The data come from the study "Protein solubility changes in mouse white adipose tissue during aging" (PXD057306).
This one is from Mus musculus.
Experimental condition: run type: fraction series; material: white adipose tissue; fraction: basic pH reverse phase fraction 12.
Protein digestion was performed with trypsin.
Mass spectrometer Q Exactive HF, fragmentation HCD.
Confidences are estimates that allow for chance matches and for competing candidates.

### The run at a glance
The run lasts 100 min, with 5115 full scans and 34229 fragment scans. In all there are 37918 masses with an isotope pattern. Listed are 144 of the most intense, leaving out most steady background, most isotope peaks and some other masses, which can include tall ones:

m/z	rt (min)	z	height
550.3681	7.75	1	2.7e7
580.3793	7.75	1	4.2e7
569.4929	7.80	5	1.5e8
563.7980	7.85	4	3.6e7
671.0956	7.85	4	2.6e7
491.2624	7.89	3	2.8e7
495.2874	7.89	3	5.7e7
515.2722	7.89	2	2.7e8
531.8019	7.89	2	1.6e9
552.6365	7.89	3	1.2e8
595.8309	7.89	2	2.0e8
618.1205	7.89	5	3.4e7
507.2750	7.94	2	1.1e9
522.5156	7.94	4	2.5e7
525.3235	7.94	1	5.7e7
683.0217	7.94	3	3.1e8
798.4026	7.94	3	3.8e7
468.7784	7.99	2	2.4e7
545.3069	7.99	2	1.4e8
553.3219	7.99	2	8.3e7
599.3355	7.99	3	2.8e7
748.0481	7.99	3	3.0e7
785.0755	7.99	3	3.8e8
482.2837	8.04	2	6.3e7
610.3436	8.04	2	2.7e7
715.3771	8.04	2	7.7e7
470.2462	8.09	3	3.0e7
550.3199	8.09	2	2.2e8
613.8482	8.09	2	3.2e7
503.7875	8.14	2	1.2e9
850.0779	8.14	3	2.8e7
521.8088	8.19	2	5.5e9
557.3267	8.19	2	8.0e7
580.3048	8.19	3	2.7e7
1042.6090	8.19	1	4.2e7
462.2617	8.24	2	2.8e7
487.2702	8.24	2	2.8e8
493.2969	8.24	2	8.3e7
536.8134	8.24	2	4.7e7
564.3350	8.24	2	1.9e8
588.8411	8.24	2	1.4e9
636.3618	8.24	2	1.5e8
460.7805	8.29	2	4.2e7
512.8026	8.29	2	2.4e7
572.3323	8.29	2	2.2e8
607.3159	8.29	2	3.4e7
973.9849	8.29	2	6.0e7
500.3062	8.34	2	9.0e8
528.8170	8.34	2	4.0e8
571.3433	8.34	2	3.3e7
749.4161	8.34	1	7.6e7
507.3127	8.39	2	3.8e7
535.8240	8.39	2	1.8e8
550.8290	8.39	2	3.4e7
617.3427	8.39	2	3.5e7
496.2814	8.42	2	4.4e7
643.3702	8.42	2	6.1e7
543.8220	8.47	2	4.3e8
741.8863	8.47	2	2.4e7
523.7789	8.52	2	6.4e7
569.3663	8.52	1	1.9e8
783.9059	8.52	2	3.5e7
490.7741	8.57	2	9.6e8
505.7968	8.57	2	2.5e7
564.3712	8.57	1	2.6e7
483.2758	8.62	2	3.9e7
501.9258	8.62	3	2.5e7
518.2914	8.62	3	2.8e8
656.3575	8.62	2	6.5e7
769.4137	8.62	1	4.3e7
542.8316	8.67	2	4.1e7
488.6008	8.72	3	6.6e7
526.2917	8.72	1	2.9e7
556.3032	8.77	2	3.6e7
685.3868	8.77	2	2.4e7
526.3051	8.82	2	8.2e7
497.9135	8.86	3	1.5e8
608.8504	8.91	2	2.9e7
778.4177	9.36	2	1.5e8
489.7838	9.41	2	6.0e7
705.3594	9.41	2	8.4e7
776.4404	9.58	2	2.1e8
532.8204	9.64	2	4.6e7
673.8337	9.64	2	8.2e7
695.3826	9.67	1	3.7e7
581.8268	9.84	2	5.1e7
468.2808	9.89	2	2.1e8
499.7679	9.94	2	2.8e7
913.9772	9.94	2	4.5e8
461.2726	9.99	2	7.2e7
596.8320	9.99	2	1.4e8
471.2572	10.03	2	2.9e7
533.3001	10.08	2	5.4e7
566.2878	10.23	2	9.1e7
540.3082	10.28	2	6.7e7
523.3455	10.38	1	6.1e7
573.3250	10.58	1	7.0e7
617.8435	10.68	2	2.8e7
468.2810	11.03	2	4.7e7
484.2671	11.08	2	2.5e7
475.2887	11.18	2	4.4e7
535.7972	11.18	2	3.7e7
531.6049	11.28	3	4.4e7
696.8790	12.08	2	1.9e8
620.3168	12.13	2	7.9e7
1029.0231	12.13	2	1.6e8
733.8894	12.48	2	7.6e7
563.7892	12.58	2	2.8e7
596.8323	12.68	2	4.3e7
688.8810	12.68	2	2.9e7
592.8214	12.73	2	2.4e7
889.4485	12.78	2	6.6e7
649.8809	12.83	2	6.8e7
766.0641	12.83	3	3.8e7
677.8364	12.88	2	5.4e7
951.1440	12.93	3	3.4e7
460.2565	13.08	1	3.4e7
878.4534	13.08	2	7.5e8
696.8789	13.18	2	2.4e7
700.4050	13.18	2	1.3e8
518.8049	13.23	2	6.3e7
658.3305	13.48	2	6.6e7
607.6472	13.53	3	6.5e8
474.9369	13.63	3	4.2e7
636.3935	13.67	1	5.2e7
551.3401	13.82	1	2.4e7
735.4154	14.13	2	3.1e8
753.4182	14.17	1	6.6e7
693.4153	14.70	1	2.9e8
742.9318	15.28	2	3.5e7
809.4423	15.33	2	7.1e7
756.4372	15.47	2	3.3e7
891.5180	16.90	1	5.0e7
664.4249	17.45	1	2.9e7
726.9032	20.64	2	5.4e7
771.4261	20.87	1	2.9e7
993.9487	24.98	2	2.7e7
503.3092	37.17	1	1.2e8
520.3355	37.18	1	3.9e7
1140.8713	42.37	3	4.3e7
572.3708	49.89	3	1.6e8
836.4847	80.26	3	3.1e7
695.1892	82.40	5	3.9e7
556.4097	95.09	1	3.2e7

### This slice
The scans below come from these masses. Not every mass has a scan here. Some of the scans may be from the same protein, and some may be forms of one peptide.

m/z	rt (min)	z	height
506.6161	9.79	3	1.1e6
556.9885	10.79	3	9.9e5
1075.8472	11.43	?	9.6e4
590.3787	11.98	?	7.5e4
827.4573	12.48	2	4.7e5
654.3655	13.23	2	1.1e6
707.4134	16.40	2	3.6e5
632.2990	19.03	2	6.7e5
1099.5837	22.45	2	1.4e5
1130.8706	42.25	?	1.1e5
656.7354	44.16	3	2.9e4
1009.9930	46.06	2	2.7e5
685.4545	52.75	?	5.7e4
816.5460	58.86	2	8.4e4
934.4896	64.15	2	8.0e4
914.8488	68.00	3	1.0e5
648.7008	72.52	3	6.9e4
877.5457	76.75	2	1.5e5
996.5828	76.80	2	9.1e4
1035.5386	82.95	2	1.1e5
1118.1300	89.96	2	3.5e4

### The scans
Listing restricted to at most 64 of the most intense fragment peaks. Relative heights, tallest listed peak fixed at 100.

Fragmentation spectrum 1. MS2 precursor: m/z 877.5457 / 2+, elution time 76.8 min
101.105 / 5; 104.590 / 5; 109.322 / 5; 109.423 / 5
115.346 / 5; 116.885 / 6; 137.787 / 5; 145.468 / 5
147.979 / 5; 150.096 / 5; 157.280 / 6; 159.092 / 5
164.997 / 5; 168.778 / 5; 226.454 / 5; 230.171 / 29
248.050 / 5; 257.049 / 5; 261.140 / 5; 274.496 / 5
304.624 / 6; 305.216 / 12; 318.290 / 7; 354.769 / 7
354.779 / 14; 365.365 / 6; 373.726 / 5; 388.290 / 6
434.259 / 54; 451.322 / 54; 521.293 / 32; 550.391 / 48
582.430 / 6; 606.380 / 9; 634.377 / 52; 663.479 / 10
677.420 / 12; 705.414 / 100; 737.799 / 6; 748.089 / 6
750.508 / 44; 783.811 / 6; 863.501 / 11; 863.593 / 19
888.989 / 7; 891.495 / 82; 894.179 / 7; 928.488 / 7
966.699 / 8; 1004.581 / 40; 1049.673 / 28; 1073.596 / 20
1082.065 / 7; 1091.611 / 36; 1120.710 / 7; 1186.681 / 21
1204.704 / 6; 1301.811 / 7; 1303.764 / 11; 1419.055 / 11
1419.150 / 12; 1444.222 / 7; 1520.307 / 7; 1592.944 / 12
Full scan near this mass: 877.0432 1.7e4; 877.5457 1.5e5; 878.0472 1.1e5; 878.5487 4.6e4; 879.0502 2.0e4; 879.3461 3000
Suggested sequence: (+304.21)-ESLAWLSLVK(+304.21) (prob. 99%)
Fragment assignments:
451.322: y1 +K(+304.21)
550.391: y2 +V
663.479: y3 +L
750.508: y4 +S
863.593: y5 +L
1049.673: y6 +W
1120.710: y7 +A
434.259: b1 +(+304.21)-E
521.293: b2 +S
634.377: b3 +L
705.414: b4 +A
891.495: b5 +W
1004.581: b6 +L
1091.611: b7 +S
1204.704: b8 +L
1303.764: b9 +V
1073.596: b7-H2O
1186.681: b8-H2O
606.380: a3
677.420: a4
863.501: a5
159.092: immonium W
305.216: tag ion

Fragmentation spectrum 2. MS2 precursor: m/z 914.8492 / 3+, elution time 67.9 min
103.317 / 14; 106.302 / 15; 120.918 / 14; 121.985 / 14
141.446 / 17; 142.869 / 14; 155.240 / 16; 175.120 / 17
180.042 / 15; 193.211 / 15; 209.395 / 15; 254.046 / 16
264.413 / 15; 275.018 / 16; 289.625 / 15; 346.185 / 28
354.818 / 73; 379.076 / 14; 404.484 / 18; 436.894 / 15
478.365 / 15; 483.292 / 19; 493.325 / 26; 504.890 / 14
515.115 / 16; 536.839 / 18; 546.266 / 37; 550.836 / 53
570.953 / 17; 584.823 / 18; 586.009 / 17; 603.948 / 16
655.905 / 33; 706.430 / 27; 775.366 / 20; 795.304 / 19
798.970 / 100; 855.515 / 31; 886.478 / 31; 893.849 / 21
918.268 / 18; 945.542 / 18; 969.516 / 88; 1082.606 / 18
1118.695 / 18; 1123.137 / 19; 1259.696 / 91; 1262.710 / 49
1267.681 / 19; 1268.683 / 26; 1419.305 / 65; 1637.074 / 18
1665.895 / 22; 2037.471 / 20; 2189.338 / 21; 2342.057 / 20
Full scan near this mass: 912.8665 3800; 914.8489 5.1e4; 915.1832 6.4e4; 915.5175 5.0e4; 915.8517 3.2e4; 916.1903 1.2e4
Suggested sequence: (+304.21)-EK(+304.21)FSPLTANLM(+15.99)NLLAENGR (prob. 99%)
Fragment assignments:
175.120: y1 +R
346.185: y3 +NG
546.266: y5 +AE
886.478: y8 +NLL
550.836: b4++
655.905: b6++ +PL
706.430: b7++ +T
798.970: b9++ +AN
855.515: b10++ +L
969.516: y9-CH4SO
1082.606: y10-CH4SO
1267.681: y12-CH4SO
1665.895: y16-CH4SO
1268.683: y12-CH4SO iso1

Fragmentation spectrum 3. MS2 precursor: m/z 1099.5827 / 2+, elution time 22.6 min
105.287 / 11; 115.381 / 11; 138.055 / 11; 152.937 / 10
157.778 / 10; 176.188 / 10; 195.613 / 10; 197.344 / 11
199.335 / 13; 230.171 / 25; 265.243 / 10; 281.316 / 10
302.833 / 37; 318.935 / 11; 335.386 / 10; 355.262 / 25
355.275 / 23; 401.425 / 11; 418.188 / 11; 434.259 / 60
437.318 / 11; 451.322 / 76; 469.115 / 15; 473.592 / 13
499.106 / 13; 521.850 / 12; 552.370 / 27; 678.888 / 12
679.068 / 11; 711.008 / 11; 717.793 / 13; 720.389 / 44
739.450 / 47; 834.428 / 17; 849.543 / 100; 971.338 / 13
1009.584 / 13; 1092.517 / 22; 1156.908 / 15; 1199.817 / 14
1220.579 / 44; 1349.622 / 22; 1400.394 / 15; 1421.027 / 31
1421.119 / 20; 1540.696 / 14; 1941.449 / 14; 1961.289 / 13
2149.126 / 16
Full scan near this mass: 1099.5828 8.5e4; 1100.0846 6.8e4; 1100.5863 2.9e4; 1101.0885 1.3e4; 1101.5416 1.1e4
Suggested sequence: (+304.21)-ETGQNEEQEPSLTK(+304.21) (prob. 99%)
Fragment assignments:
451.322: y1 +K(+304.21)
552.370: y2 +T
849.543: y5 +PSL
434.259: b1 +(+304.21)-E
720.389: b4 +TGQ
834.428: b5 +N
1092.517: b7 +EE
1220.579: b8 +Q
1349.622: b9 +E

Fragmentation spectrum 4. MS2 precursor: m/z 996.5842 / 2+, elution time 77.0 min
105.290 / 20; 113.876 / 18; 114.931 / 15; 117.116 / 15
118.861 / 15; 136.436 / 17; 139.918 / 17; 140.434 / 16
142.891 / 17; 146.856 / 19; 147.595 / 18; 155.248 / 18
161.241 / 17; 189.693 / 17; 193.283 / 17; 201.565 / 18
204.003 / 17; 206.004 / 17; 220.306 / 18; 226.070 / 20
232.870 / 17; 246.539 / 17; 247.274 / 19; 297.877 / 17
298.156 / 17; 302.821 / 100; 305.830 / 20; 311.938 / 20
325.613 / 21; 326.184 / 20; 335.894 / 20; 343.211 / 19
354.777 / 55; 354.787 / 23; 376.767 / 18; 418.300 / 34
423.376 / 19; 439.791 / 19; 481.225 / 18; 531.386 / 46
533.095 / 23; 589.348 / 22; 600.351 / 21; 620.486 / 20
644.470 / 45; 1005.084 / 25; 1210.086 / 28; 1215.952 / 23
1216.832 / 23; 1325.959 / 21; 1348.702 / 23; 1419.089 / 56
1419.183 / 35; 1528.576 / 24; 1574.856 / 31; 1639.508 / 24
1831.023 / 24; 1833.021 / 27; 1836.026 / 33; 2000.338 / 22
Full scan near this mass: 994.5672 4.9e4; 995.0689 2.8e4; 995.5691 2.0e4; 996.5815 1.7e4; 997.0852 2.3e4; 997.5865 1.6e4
Suggested sequence: (+304.21)-LLIYAASNLESGIPAR (prob. 90%)
Fragment assignments:
343.211: y3 +PAR
600.351: y6 +SGI
1348.702: y13
1574.856: y15 +LI
418.300: b1 +(+304.21)-L
531.386: b2 +L
644.470: b3 +I
326.184: y3-NH3

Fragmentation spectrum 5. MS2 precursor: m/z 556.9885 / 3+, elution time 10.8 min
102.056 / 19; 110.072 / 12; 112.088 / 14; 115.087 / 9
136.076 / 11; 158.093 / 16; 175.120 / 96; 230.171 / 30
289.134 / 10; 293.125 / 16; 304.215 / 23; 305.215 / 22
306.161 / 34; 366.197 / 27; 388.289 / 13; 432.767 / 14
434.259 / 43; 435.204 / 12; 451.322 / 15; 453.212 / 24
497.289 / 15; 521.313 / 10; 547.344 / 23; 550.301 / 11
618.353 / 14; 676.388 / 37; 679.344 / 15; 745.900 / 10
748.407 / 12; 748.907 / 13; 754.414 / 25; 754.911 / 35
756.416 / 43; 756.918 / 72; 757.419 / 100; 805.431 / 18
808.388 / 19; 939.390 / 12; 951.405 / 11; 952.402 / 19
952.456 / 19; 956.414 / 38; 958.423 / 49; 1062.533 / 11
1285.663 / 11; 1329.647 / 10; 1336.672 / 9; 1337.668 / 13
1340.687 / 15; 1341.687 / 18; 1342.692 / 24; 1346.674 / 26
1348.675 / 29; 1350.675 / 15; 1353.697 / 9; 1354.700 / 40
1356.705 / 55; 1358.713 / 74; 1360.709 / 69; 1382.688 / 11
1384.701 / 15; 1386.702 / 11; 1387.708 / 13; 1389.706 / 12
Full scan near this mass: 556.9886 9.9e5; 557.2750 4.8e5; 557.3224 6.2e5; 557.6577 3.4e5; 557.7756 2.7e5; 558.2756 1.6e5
Suggested sequence: (+304.21)-ELEEQEK(+304.21)R (prob. 99%)
Fragment assignments:
175.120: y1 +R
304.215: y2++ +K(+304.21)
432.767: y4++ +QE
497.289: y5++ +E
618.353: y7++ +LE
434.259: b1 +(+304.21)-E
547.344: b2 +L
676.388: b3 +E
805.431: b4 +E
1062.533: b6 +QE
158.093: y1-NH3
102.056: immonium E
112.088: immonium R-NH3
305.215: tag ion

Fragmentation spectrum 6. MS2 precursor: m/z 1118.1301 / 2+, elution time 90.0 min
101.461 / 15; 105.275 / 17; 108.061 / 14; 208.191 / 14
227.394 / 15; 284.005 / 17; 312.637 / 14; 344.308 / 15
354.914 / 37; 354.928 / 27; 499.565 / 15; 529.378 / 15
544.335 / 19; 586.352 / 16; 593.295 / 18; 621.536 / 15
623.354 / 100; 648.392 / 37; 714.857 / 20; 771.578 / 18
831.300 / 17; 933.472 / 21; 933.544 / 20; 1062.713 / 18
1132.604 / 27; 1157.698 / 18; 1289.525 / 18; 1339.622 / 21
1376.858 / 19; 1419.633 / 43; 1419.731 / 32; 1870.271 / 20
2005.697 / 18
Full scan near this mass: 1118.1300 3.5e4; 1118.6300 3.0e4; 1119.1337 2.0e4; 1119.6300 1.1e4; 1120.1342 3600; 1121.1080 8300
Suggested sequence: (+304.21)-ITEVWGIPSPIDTVFTR (prob. 90%)
Fragment assignments:
623.354: y5
1132.604: y10
648.392: b3 +(+304.21)-ITE
933.544: b5 +VW

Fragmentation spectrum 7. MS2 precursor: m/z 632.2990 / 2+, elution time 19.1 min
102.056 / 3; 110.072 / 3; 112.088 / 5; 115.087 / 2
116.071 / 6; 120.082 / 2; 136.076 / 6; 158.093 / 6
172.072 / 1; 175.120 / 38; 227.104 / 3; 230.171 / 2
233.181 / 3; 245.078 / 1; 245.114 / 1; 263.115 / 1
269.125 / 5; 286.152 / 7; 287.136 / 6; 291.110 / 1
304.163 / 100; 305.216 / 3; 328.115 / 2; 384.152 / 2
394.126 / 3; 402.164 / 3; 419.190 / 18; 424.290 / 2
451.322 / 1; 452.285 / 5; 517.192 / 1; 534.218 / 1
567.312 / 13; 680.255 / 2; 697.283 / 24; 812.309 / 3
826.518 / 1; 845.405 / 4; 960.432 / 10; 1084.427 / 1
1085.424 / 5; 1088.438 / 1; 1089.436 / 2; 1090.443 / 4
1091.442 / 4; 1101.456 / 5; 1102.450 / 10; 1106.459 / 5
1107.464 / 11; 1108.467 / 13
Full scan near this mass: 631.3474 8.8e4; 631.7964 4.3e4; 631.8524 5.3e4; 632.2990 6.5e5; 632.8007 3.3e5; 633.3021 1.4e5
Suggested sequence: (+304.21)-FDYDDER (prob. 99%)
Fragment assignments:
175.120: y1 +R
304.163: y2 +E
419.190: y3 +D
534.218: y4 +D
697.283: y5 +Y
812.309: y6 +D
452.285: b1 +(+304.21)-F
567.312: b2 +D
845.405: b4 +YD
960.432: b5 +D
158.093: y1-NH3
286.152: y2-H2O
287.136: y2-NH3
402.164: y3-NH3
517.192: y4-NH3
680.255: y5-NH3
424.290: a1
245.078: internal-DE
394.126: internal-DYD
102.056: immonium E
112.088: immonium R-NH3
120.082: immonium F
136.076: immonium Y
305.216: tag ion

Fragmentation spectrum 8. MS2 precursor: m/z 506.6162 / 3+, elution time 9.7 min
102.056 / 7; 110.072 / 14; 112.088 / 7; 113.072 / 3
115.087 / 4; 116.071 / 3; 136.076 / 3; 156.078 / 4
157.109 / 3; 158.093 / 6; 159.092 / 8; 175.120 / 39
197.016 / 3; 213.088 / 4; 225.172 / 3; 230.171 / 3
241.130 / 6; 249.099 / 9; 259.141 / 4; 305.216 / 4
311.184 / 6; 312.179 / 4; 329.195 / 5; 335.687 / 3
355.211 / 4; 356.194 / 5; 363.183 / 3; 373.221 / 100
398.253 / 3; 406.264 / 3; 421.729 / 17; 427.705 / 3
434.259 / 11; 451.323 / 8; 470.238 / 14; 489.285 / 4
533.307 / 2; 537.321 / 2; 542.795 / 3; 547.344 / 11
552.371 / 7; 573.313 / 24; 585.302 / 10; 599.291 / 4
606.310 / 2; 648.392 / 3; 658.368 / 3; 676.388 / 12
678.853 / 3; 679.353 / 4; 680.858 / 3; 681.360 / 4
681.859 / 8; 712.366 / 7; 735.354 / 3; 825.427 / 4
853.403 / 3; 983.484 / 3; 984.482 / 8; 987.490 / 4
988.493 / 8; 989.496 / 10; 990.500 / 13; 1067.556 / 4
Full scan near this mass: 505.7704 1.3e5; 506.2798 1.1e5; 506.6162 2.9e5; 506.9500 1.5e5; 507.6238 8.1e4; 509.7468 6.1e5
Suggested sequence: (+304.21)-ELETRPDPTR (prob. 99%)
Fragment assignments:
175.120: y1 +R
373.221: y3 +PT
585.302: y5 +PD
421.729: y7++ +TR
542.795: y9++ +LE
434.259: b1 +(+304.21)-E
547.344: b2 +L
676.388: b3 +E
573.313: b7++
157.109: y1-H2O
158.093: y1-NH3
259.141: y2-NH3
355.211: y3-H2O
356.194: y3-NH3
470.238: y4-H2O
825.427: y7-NH3
1067.556: y9-NH3
406.264: a1
648.392: a3
213.088: internal-PD
102.056: immonium E
112.088: immonium R-NH3
305.216: tag ion

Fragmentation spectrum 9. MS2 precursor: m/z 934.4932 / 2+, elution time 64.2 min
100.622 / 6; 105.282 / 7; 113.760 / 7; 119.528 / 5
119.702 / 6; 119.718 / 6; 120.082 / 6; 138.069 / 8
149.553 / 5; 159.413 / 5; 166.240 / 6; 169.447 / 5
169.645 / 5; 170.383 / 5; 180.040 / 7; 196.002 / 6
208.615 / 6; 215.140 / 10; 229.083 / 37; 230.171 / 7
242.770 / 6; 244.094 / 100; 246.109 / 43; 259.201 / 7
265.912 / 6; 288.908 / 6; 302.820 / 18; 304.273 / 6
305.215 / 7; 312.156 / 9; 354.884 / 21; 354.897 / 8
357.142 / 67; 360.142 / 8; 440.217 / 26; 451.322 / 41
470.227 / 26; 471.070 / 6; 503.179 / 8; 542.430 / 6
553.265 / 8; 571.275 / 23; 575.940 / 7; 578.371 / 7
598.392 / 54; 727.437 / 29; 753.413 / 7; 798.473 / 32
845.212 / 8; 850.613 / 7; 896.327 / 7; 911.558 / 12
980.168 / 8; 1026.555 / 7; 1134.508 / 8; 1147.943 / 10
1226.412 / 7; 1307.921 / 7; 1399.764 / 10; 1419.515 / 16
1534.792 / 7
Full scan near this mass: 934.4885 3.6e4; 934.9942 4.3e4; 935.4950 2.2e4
Suggested sequence: (+42.01)-ADQLTEEQIAEFK(+304.21) (prob. 99%)
Fragment assignments:
451.322: y1 +K(+304.21)
598.392: y2 +F
727.437: y3 +E
798.473: y4 +A
911.558: y5 +I
229.083: b2 +(+42.01)-AD
357.142: b3 +Q
470.227: b4 +L
571.275: b5 +T
553.265: b5-H2O
360.142: internal-TEE
120.082: immonium F
305.215: tag ion

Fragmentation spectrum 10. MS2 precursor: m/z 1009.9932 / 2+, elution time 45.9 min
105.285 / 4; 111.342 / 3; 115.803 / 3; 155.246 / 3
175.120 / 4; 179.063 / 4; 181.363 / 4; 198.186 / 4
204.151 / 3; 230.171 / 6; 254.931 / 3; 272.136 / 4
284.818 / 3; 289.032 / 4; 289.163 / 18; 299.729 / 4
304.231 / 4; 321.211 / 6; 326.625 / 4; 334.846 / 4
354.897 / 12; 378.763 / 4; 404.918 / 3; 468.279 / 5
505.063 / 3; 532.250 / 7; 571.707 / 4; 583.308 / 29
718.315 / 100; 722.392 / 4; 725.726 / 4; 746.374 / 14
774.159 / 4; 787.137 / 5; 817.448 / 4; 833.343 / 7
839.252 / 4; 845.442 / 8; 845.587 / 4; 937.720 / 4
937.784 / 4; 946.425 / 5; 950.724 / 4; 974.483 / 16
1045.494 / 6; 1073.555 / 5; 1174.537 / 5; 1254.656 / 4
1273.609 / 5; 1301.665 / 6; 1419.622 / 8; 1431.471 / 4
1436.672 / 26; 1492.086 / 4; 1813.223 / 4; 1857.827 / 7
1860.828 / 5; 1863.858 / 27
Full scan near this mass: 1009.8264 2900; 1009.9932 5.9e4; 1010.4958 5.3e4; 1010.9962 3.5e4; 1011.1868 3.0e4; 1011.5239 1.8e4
Suggested sequence: (+304.21)-YDYVEVIDGENEGGR (prob. 99%)
Fragment assignments:
175.120: y1 +R
289.163: y3 +GG
532.250: y5 +NE
718.315: y7 +GE
833.343: y8 +D
946.425: y9 +I
1045.494: y10 +V
1174.537: y11 +E
1273.609: y12 +V
1436.672: y13 +Y
468.279: b1 +(+304.21)-Y
583.308: b2 +D
746.374: b3 +Y
845.442: b4 +V
974.483: b5 +E
1073.555: b6 +V
1301.665: b8 +ID
272.136: y3-NH3
817.448: a4

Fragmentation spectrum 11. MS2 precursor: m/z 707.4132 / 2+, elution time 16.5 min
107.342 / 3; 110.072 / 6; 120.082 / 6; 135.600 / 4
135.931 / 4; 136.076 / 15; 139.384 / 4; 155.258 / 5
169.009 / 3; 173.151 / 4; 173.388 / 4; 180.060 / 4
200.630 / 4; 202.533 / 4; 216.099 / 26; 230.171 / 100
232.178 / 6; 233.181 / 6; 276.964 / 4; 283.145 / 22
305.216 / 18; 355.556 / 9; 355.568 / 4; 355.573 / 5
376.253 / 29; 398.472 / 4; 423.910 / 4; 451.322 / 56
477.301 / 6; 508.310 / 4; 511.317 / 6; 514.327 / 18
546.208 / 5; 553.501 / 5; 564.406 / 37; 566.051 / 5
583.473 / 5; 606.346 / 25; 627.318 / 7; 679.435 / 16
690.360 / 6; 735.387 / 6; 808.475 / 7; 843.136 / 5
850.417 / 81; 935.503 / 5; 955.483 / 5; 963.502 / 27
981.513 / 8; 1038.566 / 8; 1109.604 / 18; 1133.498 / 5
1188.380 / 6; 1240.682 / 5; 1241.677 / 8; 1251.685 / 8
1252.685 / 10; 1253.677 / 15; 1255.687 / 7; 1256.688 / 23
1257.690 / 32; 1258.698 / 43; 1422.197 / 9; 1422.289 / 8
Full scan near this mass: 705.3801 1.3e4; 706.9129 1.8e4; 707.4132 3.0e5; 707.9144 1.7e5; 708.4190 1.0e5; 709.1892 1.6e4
Suggested sequence: (+304.21)-ATEEDIK(+304.21) (prob. 99%)
Fragment assignments:
451.322: y1 +K(+304.21)
564.406: y2 +I
679.435: y3 +D
808.475: y4 +E
1038.566: y6 +TE
376.253: b1 +(+304.21)-A
477.301: b2 +T
606.346: b3 +E
735.387: b4 +E
850.417: b5 +D
963.502: b6 +I
935.503: a6
305.216: tag ion

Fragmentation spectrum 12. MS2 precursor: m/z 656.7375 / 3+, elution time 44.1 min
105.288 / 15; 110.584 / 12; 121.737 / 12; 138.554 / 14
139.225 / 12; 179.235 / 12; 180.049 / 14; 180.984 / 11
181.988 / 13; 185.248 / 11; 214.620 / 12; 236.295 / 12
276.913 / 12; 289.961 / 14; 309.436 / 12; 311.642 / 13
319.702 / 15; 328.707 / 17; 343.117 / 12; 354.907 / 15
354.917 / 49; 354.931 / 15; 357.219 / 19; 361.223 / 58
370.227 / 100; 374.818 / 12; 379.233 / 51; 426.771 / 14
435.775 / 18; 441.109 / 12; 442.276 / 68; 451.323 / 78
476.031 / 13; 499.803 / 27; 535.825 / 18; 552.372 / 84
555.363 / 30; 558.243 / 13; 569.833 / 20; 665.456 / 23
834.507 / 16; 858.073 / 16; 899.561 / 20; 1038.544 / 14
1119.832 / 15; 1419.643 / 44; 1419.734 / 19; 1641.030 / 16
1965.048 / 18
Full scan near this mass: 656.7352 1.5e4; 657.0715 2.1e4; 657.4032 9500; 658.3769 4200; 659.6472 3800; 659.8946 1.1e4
Suggested sequence: (+304.21)-HITTLQASFLTK(+304.21) (prob. 99%)
Fragment assignments:
451.323: y1 +K(+304.21)
552.372: y2 +T
665.456: y3 +L
899.561: y5 +SF
442.276: b1 +(+304.21)-H
555.363: b2 +I
328.707: b3++ +T
379.233: b4++ +T
435.775: b5++ +L
499.803: b6++ +Q
319.702: b3-H2O++
370.227: b4-H2O++
426.771: b5-H2O++
569.833: b8-H2O++

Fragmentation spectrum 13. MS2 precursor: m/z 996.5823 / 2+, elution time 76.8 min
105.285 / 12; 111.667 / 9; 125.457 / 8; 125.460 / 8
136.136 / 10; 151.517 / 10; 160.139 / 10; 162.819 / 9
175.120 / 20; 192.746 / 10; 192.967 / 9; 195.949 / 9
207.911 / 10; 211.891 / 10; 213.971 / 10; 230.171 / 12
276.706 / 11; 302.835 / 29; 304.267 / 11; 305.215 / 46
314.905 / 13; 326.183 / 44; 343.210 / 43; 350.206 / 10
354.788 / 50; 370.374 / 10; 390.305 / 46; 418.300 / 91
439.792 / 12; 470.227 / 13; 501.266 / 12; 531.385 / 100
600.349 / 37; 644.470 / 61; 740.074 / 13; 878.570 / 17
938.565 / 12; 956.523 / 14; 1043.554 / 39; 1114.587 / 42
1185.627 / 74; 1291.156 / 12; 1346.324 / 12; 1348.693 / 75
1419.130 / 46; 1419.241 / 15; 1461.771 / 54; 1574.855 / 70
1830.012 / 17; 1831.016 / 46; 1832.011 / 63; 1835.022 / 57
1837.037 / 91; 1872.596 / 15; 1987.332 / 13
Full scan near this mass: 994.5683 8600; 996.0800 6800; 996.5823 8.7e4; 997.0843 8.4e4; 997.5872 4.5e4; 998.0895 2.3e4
Same precursor as scan 4 and at about the same time. Shared peaks include that scan's b1, b2, b3, y3, y6, y13 and y15.
Suggested sequence: (+304.21)-LLIYAASNLESGIPAR (prob. 99%)
Fragment assignments:
175.120: y1 +R
343.210: y3 +PA
600.349: y6 +SGI
956.523: y9 +NLE
1043.554: y10 +S
1114.587: y11 +A
1185.627: y12 +A
1348.693: y13 +Y
1461.771: y14 +I
1574.855: y15 +L
418.300: b1 +(+304.21)-L
531.385: b2 +L
644.470: b3 +I
878.570: b5 +YA
326.183: y3-NH3
390.305: a1
305.215: tag ion

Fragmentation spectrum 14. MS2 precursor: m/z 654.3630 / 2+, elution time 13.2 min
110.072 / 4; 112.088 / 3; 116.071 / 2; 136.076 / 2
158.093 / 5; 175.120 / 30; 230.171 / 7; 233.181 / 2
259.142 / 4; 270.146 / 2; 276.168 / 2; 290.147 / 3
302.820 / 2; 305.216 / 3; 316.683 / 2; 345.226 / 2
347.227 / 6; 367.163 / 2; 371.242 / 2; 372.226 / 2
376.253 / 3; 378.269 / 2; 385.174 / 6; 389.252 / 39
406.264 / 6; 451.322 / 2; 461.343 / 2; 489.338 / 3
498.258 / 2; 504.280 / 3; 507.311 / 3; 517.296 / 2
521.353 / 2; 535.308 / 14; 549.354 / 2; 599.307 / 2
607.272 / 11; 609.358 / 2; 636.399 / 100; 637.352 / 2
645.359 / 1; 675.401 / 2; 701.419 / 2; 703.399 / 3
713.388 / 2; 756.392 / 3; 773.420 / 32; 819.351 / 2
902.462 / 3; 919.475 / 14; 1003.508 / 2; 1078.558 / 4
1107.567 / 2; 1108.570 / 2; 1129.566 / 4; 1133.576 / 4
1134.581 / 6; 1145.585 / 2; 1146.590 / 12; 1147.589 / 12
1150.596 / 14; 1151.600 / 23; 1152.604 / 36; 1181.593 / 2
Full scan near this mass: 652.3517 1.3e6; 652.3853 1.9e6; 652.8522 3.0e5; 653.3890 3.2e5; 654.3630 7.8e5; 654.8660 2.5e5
Suggested sequence: (+304.21)-TEPATDLTR (prob. 99%)
Fragment assignments:
175.120: y1 +R
276.168: y2 +T
389.252: y3 +L
504.280: y4 +D
773.420: y7 +PAT
902.462: y8 +E
406.264: b1 +(+304.21)-T
535.308: b2 +E
703.399: b4 +PA
919.475: b6 +TD
158.093: y1-NH3
259.142: y2-NH3
371.242: y3-H2O
372.226: y3-NH3
756.392: y7-NH3
517.296: b2-H2O
378.269: a1
507.311: a2
675.401: a4
645.359: p-H2O++
270.146: internal-PAT
385.174: internal-PATD
498.258: internal-PATDL
599.307: internal-PATDLT
112.088: immonium R-NH3
305.216: tag ion

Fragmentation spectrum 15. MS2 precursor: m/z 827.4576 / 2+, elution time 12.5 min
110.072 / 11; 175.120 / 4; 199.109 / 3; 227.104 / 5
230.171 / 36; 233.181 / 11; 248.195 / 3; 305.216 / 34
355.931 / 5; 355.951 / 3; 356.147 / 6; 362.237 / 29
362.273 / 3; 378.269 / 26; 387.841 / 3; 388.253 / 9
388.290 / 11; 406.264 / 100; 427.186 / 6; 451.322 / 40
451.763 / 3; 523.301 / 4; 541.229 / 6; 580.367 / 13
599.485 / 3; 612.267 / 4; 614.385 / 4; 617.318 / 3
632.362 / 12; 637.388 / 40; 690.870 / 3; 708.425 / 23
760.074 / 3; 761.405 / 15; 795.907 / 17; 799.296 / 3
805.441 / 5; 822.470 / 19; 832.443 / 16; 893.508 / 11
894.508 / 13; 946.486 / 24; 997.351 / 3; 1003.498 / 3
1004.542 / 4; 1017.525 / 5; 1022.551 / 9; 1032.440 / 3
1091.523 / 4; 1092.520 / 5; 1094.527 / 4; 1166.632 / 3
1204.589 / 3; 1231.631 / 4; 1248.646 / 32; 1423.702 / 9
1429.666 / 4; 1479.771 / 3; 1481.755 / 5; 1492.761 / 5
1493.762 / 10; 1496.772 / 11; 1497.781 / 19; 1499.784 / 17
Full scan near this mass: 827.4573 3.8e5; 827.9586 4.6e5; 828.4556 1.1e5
Suggested sequence: (+304.21)-TPEEANAGEK(+304.21) (prob. 99%)
Fragment assignments:
451.322: y1 +K(+304.21)
580.367: y2 +E
637.388: y3 +G
708.425: y4 +A
822.470: y5 +N
893.508: y6 +A
1022.551: y7 +E
1248.646: y9 +PE
406.264: b1 +(+304.21)-T
632.362: b3 +PE
761.405: b4 +E
832.443: b5 +A
946.486: b6 +N
1017.525: b7 +A
805.441: y5-NH3
1004.542: y7-H2O
1231.631: y9-NH3
378.269: a1
199.109: internal-PE-CO
227.104: internal-PE
356.147: internal-PEE
427.186: internal-PEEA
541.229: internal-PEEAN
612.267: internal-PEEANA
305.216: tag ion

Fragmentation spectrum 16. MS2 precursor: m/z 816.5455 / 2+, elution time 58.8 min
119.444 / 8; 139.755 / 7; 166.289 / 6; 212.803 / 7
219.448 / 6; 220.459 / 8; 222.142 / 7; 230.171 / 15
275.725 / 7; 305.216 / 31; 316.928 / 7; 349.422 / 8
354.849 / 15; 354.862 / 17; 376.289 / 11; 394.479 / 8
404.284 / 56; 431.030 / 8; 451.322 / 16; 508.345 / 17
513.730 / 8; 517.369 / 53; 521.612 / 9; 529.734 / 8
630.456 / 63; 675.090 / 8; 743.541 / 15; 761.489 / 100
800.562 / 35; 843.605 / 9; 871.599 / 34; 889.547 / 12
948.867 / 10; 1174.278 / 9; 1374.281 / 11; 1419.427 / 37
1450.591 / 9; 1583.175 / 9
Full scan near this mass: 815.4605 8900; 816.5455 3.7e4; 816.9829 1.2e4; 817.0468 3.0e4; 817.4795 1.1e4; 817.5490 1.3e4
Suggested sequence: (+304.21)-VLLLGAPGVGK(+304.21) (prob. 99%)
Fragment assignments:
451.322: y1 +K(+304.21)
508.345: y2 +G
761.489: y5 +PGV
889.547: y7 +GA
404.284: b1 +(+304.21)-V
517.369: b2 +L
630.456: b3 +L
743.541: b4 +L
800.562: b5 +G
871.599: b6 +A
376.289: a1
843.605: a6
305.216: tag ion

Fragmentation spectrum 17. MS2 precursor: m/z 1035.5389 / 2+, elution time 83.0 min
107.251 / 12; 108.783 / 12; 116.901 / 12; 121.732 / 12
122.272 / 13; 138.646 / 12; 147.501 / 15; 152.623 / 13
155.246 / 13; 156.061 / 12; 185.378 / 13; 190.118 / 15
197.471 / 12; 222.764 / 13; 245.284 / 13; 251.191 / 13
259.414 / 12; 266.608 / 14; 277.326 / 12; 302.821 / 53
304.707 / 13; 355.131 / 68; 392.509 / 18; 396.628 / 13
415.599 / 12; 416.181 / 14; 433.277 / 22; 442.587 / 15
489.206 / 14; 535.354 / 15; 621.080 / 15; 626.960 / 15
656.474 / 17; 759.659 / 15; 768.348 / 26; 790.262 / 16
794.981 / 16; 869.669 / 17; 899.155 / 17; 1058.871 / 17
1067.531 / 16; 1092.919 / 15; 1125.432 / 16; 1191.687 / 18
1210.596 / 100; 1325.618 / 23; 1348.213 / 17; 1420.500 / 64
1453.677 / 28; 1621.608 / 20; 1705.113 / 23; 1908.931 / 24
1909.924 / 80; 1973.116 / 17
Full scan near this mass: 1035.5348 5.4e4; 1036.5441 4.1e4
Suggested sequence: (+304.21)-QALQDLLSEYMGNAGR (prob. 90%)
Fragment assignments:
768.348: y7
1210.596: y11
1325.618: y12 +D
1453.677: y13 +Q
433.277: b1 +(+304.21)-Q

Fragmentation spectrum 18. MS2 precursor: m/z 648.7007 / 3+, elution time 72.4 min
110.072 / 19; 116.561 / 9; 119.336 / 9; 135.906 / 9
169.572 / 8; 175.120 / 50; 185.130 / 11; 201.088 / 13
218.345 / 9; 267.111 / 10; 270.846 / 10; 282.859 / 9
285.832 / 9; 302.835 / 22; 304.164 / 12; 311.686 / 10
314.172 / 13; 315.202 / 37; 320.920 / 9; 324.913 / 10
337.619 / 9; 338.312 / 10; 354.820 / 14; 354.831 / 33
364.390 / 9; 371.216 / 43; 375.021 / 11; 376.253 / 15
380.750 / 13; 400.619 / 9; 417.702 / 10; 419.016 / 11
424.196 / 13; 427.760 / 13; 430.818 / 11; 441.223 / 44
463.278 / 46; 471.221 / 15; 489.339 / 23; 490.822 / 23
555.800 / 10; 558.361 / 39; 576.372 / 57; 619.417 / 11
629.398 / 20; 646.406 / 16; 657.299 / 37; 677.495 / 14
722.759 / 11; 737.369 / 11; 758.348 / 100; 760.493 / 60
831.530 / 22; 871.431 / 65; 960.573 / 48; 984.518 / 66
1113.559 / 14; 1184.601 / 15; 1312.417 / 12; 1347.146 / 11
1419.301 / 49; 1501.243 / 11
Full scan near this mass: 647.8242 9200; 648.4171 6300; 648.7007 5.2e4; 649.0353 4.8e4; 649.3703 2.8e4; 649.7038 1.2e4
Suggested sequence: (+304.21)-ALSAIAELLTSEHER (prob. 99%)
Fragment assignments:
175.120: y1 +R
304.164: y2 +E
441.223: y3 +H
657.299: y5 +SE
758.348: y6 +T
871.431: y7 +L
984.518: y8 +L
1113.559: y9 +E
1184.601: y10 +A
376.253: b1 +(+304.21)-A
489.339: b2 +L
576.372: b3 +S
760.493: b5 +AI
831.530: b6 +A
960.573: b7 +E
424.196: y3-NH3
558.361: b3-H2O
629.398: b4-H2O
185.130: internal-AI
201.088: internal-AE
267.111: internal-EH
314.172: internal-IAE
110.072: immonium H

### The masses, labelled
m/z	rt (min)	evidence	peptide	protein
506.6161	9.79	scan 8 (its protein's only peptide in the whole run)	(+304.21)-ELETRPDPTR	Myd88 (rests on one peptide)
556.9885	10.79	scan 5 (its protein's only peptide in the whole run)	(+304.21)-ELEEQEK(+304.21)R	Usp47 (rests on one peptide)
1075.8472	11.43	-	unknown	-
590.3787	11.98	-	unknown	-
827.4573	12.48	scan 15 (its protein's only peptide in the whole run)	(+304.21)-TPEEANAGEK(+304.21)	Rcsd1 (rests on one peptide)
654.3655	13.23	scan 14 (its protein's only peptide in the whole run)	(+304.21)-TEPATDLTR	Lss (rests on one peptide)
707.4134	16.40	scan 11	(+304.21)-ATEEDIK(+304.21)	Samd9l
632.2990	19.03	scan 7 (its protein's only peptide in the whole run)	(+304.21)-FDYDDER	Cyp2f2 (rests on one peptide)
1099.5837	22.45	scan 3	(+304.21)-ETGQNEEQEPSLTK(+304.21)	Samd9l
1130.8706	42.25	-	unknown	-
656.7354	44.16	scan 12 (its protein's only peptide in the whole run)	(+304.21)-HITTLQASFLTK(+304.21)	Rab21 (rests on one peptide)
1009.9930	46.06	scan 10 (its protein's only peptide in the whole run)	(+304.21)-YDYVEVIDGENEGGR	Nrp1 (rests on one peptide)
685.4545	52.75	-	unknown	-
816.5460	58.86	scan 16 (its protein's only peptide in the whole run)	(+304.21)-VLLLGAPGVGK(+304.21)	Rrad (rests on one peptide)
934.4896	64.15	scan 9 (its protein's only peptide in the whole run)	(+42.01)-ADQLTEEQIAEFK(+304.21)	Calm1 (or a close relative) (rests on one peptide)
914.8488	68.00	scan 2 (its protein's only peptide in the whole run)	(+304.21)-EK(+304.21)FSPLTANLM(+15.99)NLLAENGR	Atp5po (rests on one peptide)
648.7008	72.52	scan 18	(+304.21)-ALSAIAELLTSEHER	Ctnnd1
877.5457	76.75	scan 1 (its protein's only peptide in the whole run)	(+304.21)-ESLAWLSLVK(+304.21)	Dera (rests on one peptide)
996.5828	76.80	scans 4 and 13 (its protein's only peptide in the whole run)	(+304.21)-LLIYAASNLESGIPAR	Ig kappa chain V-III region CBPC 101 (P01664) (rests on one peptide)
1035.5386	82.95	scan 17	(+304.21)-QALQDLLSEYMGNAGR	Ctnna1
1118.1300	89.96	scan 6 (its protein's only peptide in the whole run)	(+304.21)-ITEVWGIPSPIDTVFTR	Prg4 (rests on one peptide)

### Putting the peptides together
- Scans 3 and 11: 2 peptides of Sterile alpha motif domain-containing protein 9-like (Samd9l, Q69Z37). These scans cover residues 121-134 and 204-210 of its 1561 residues.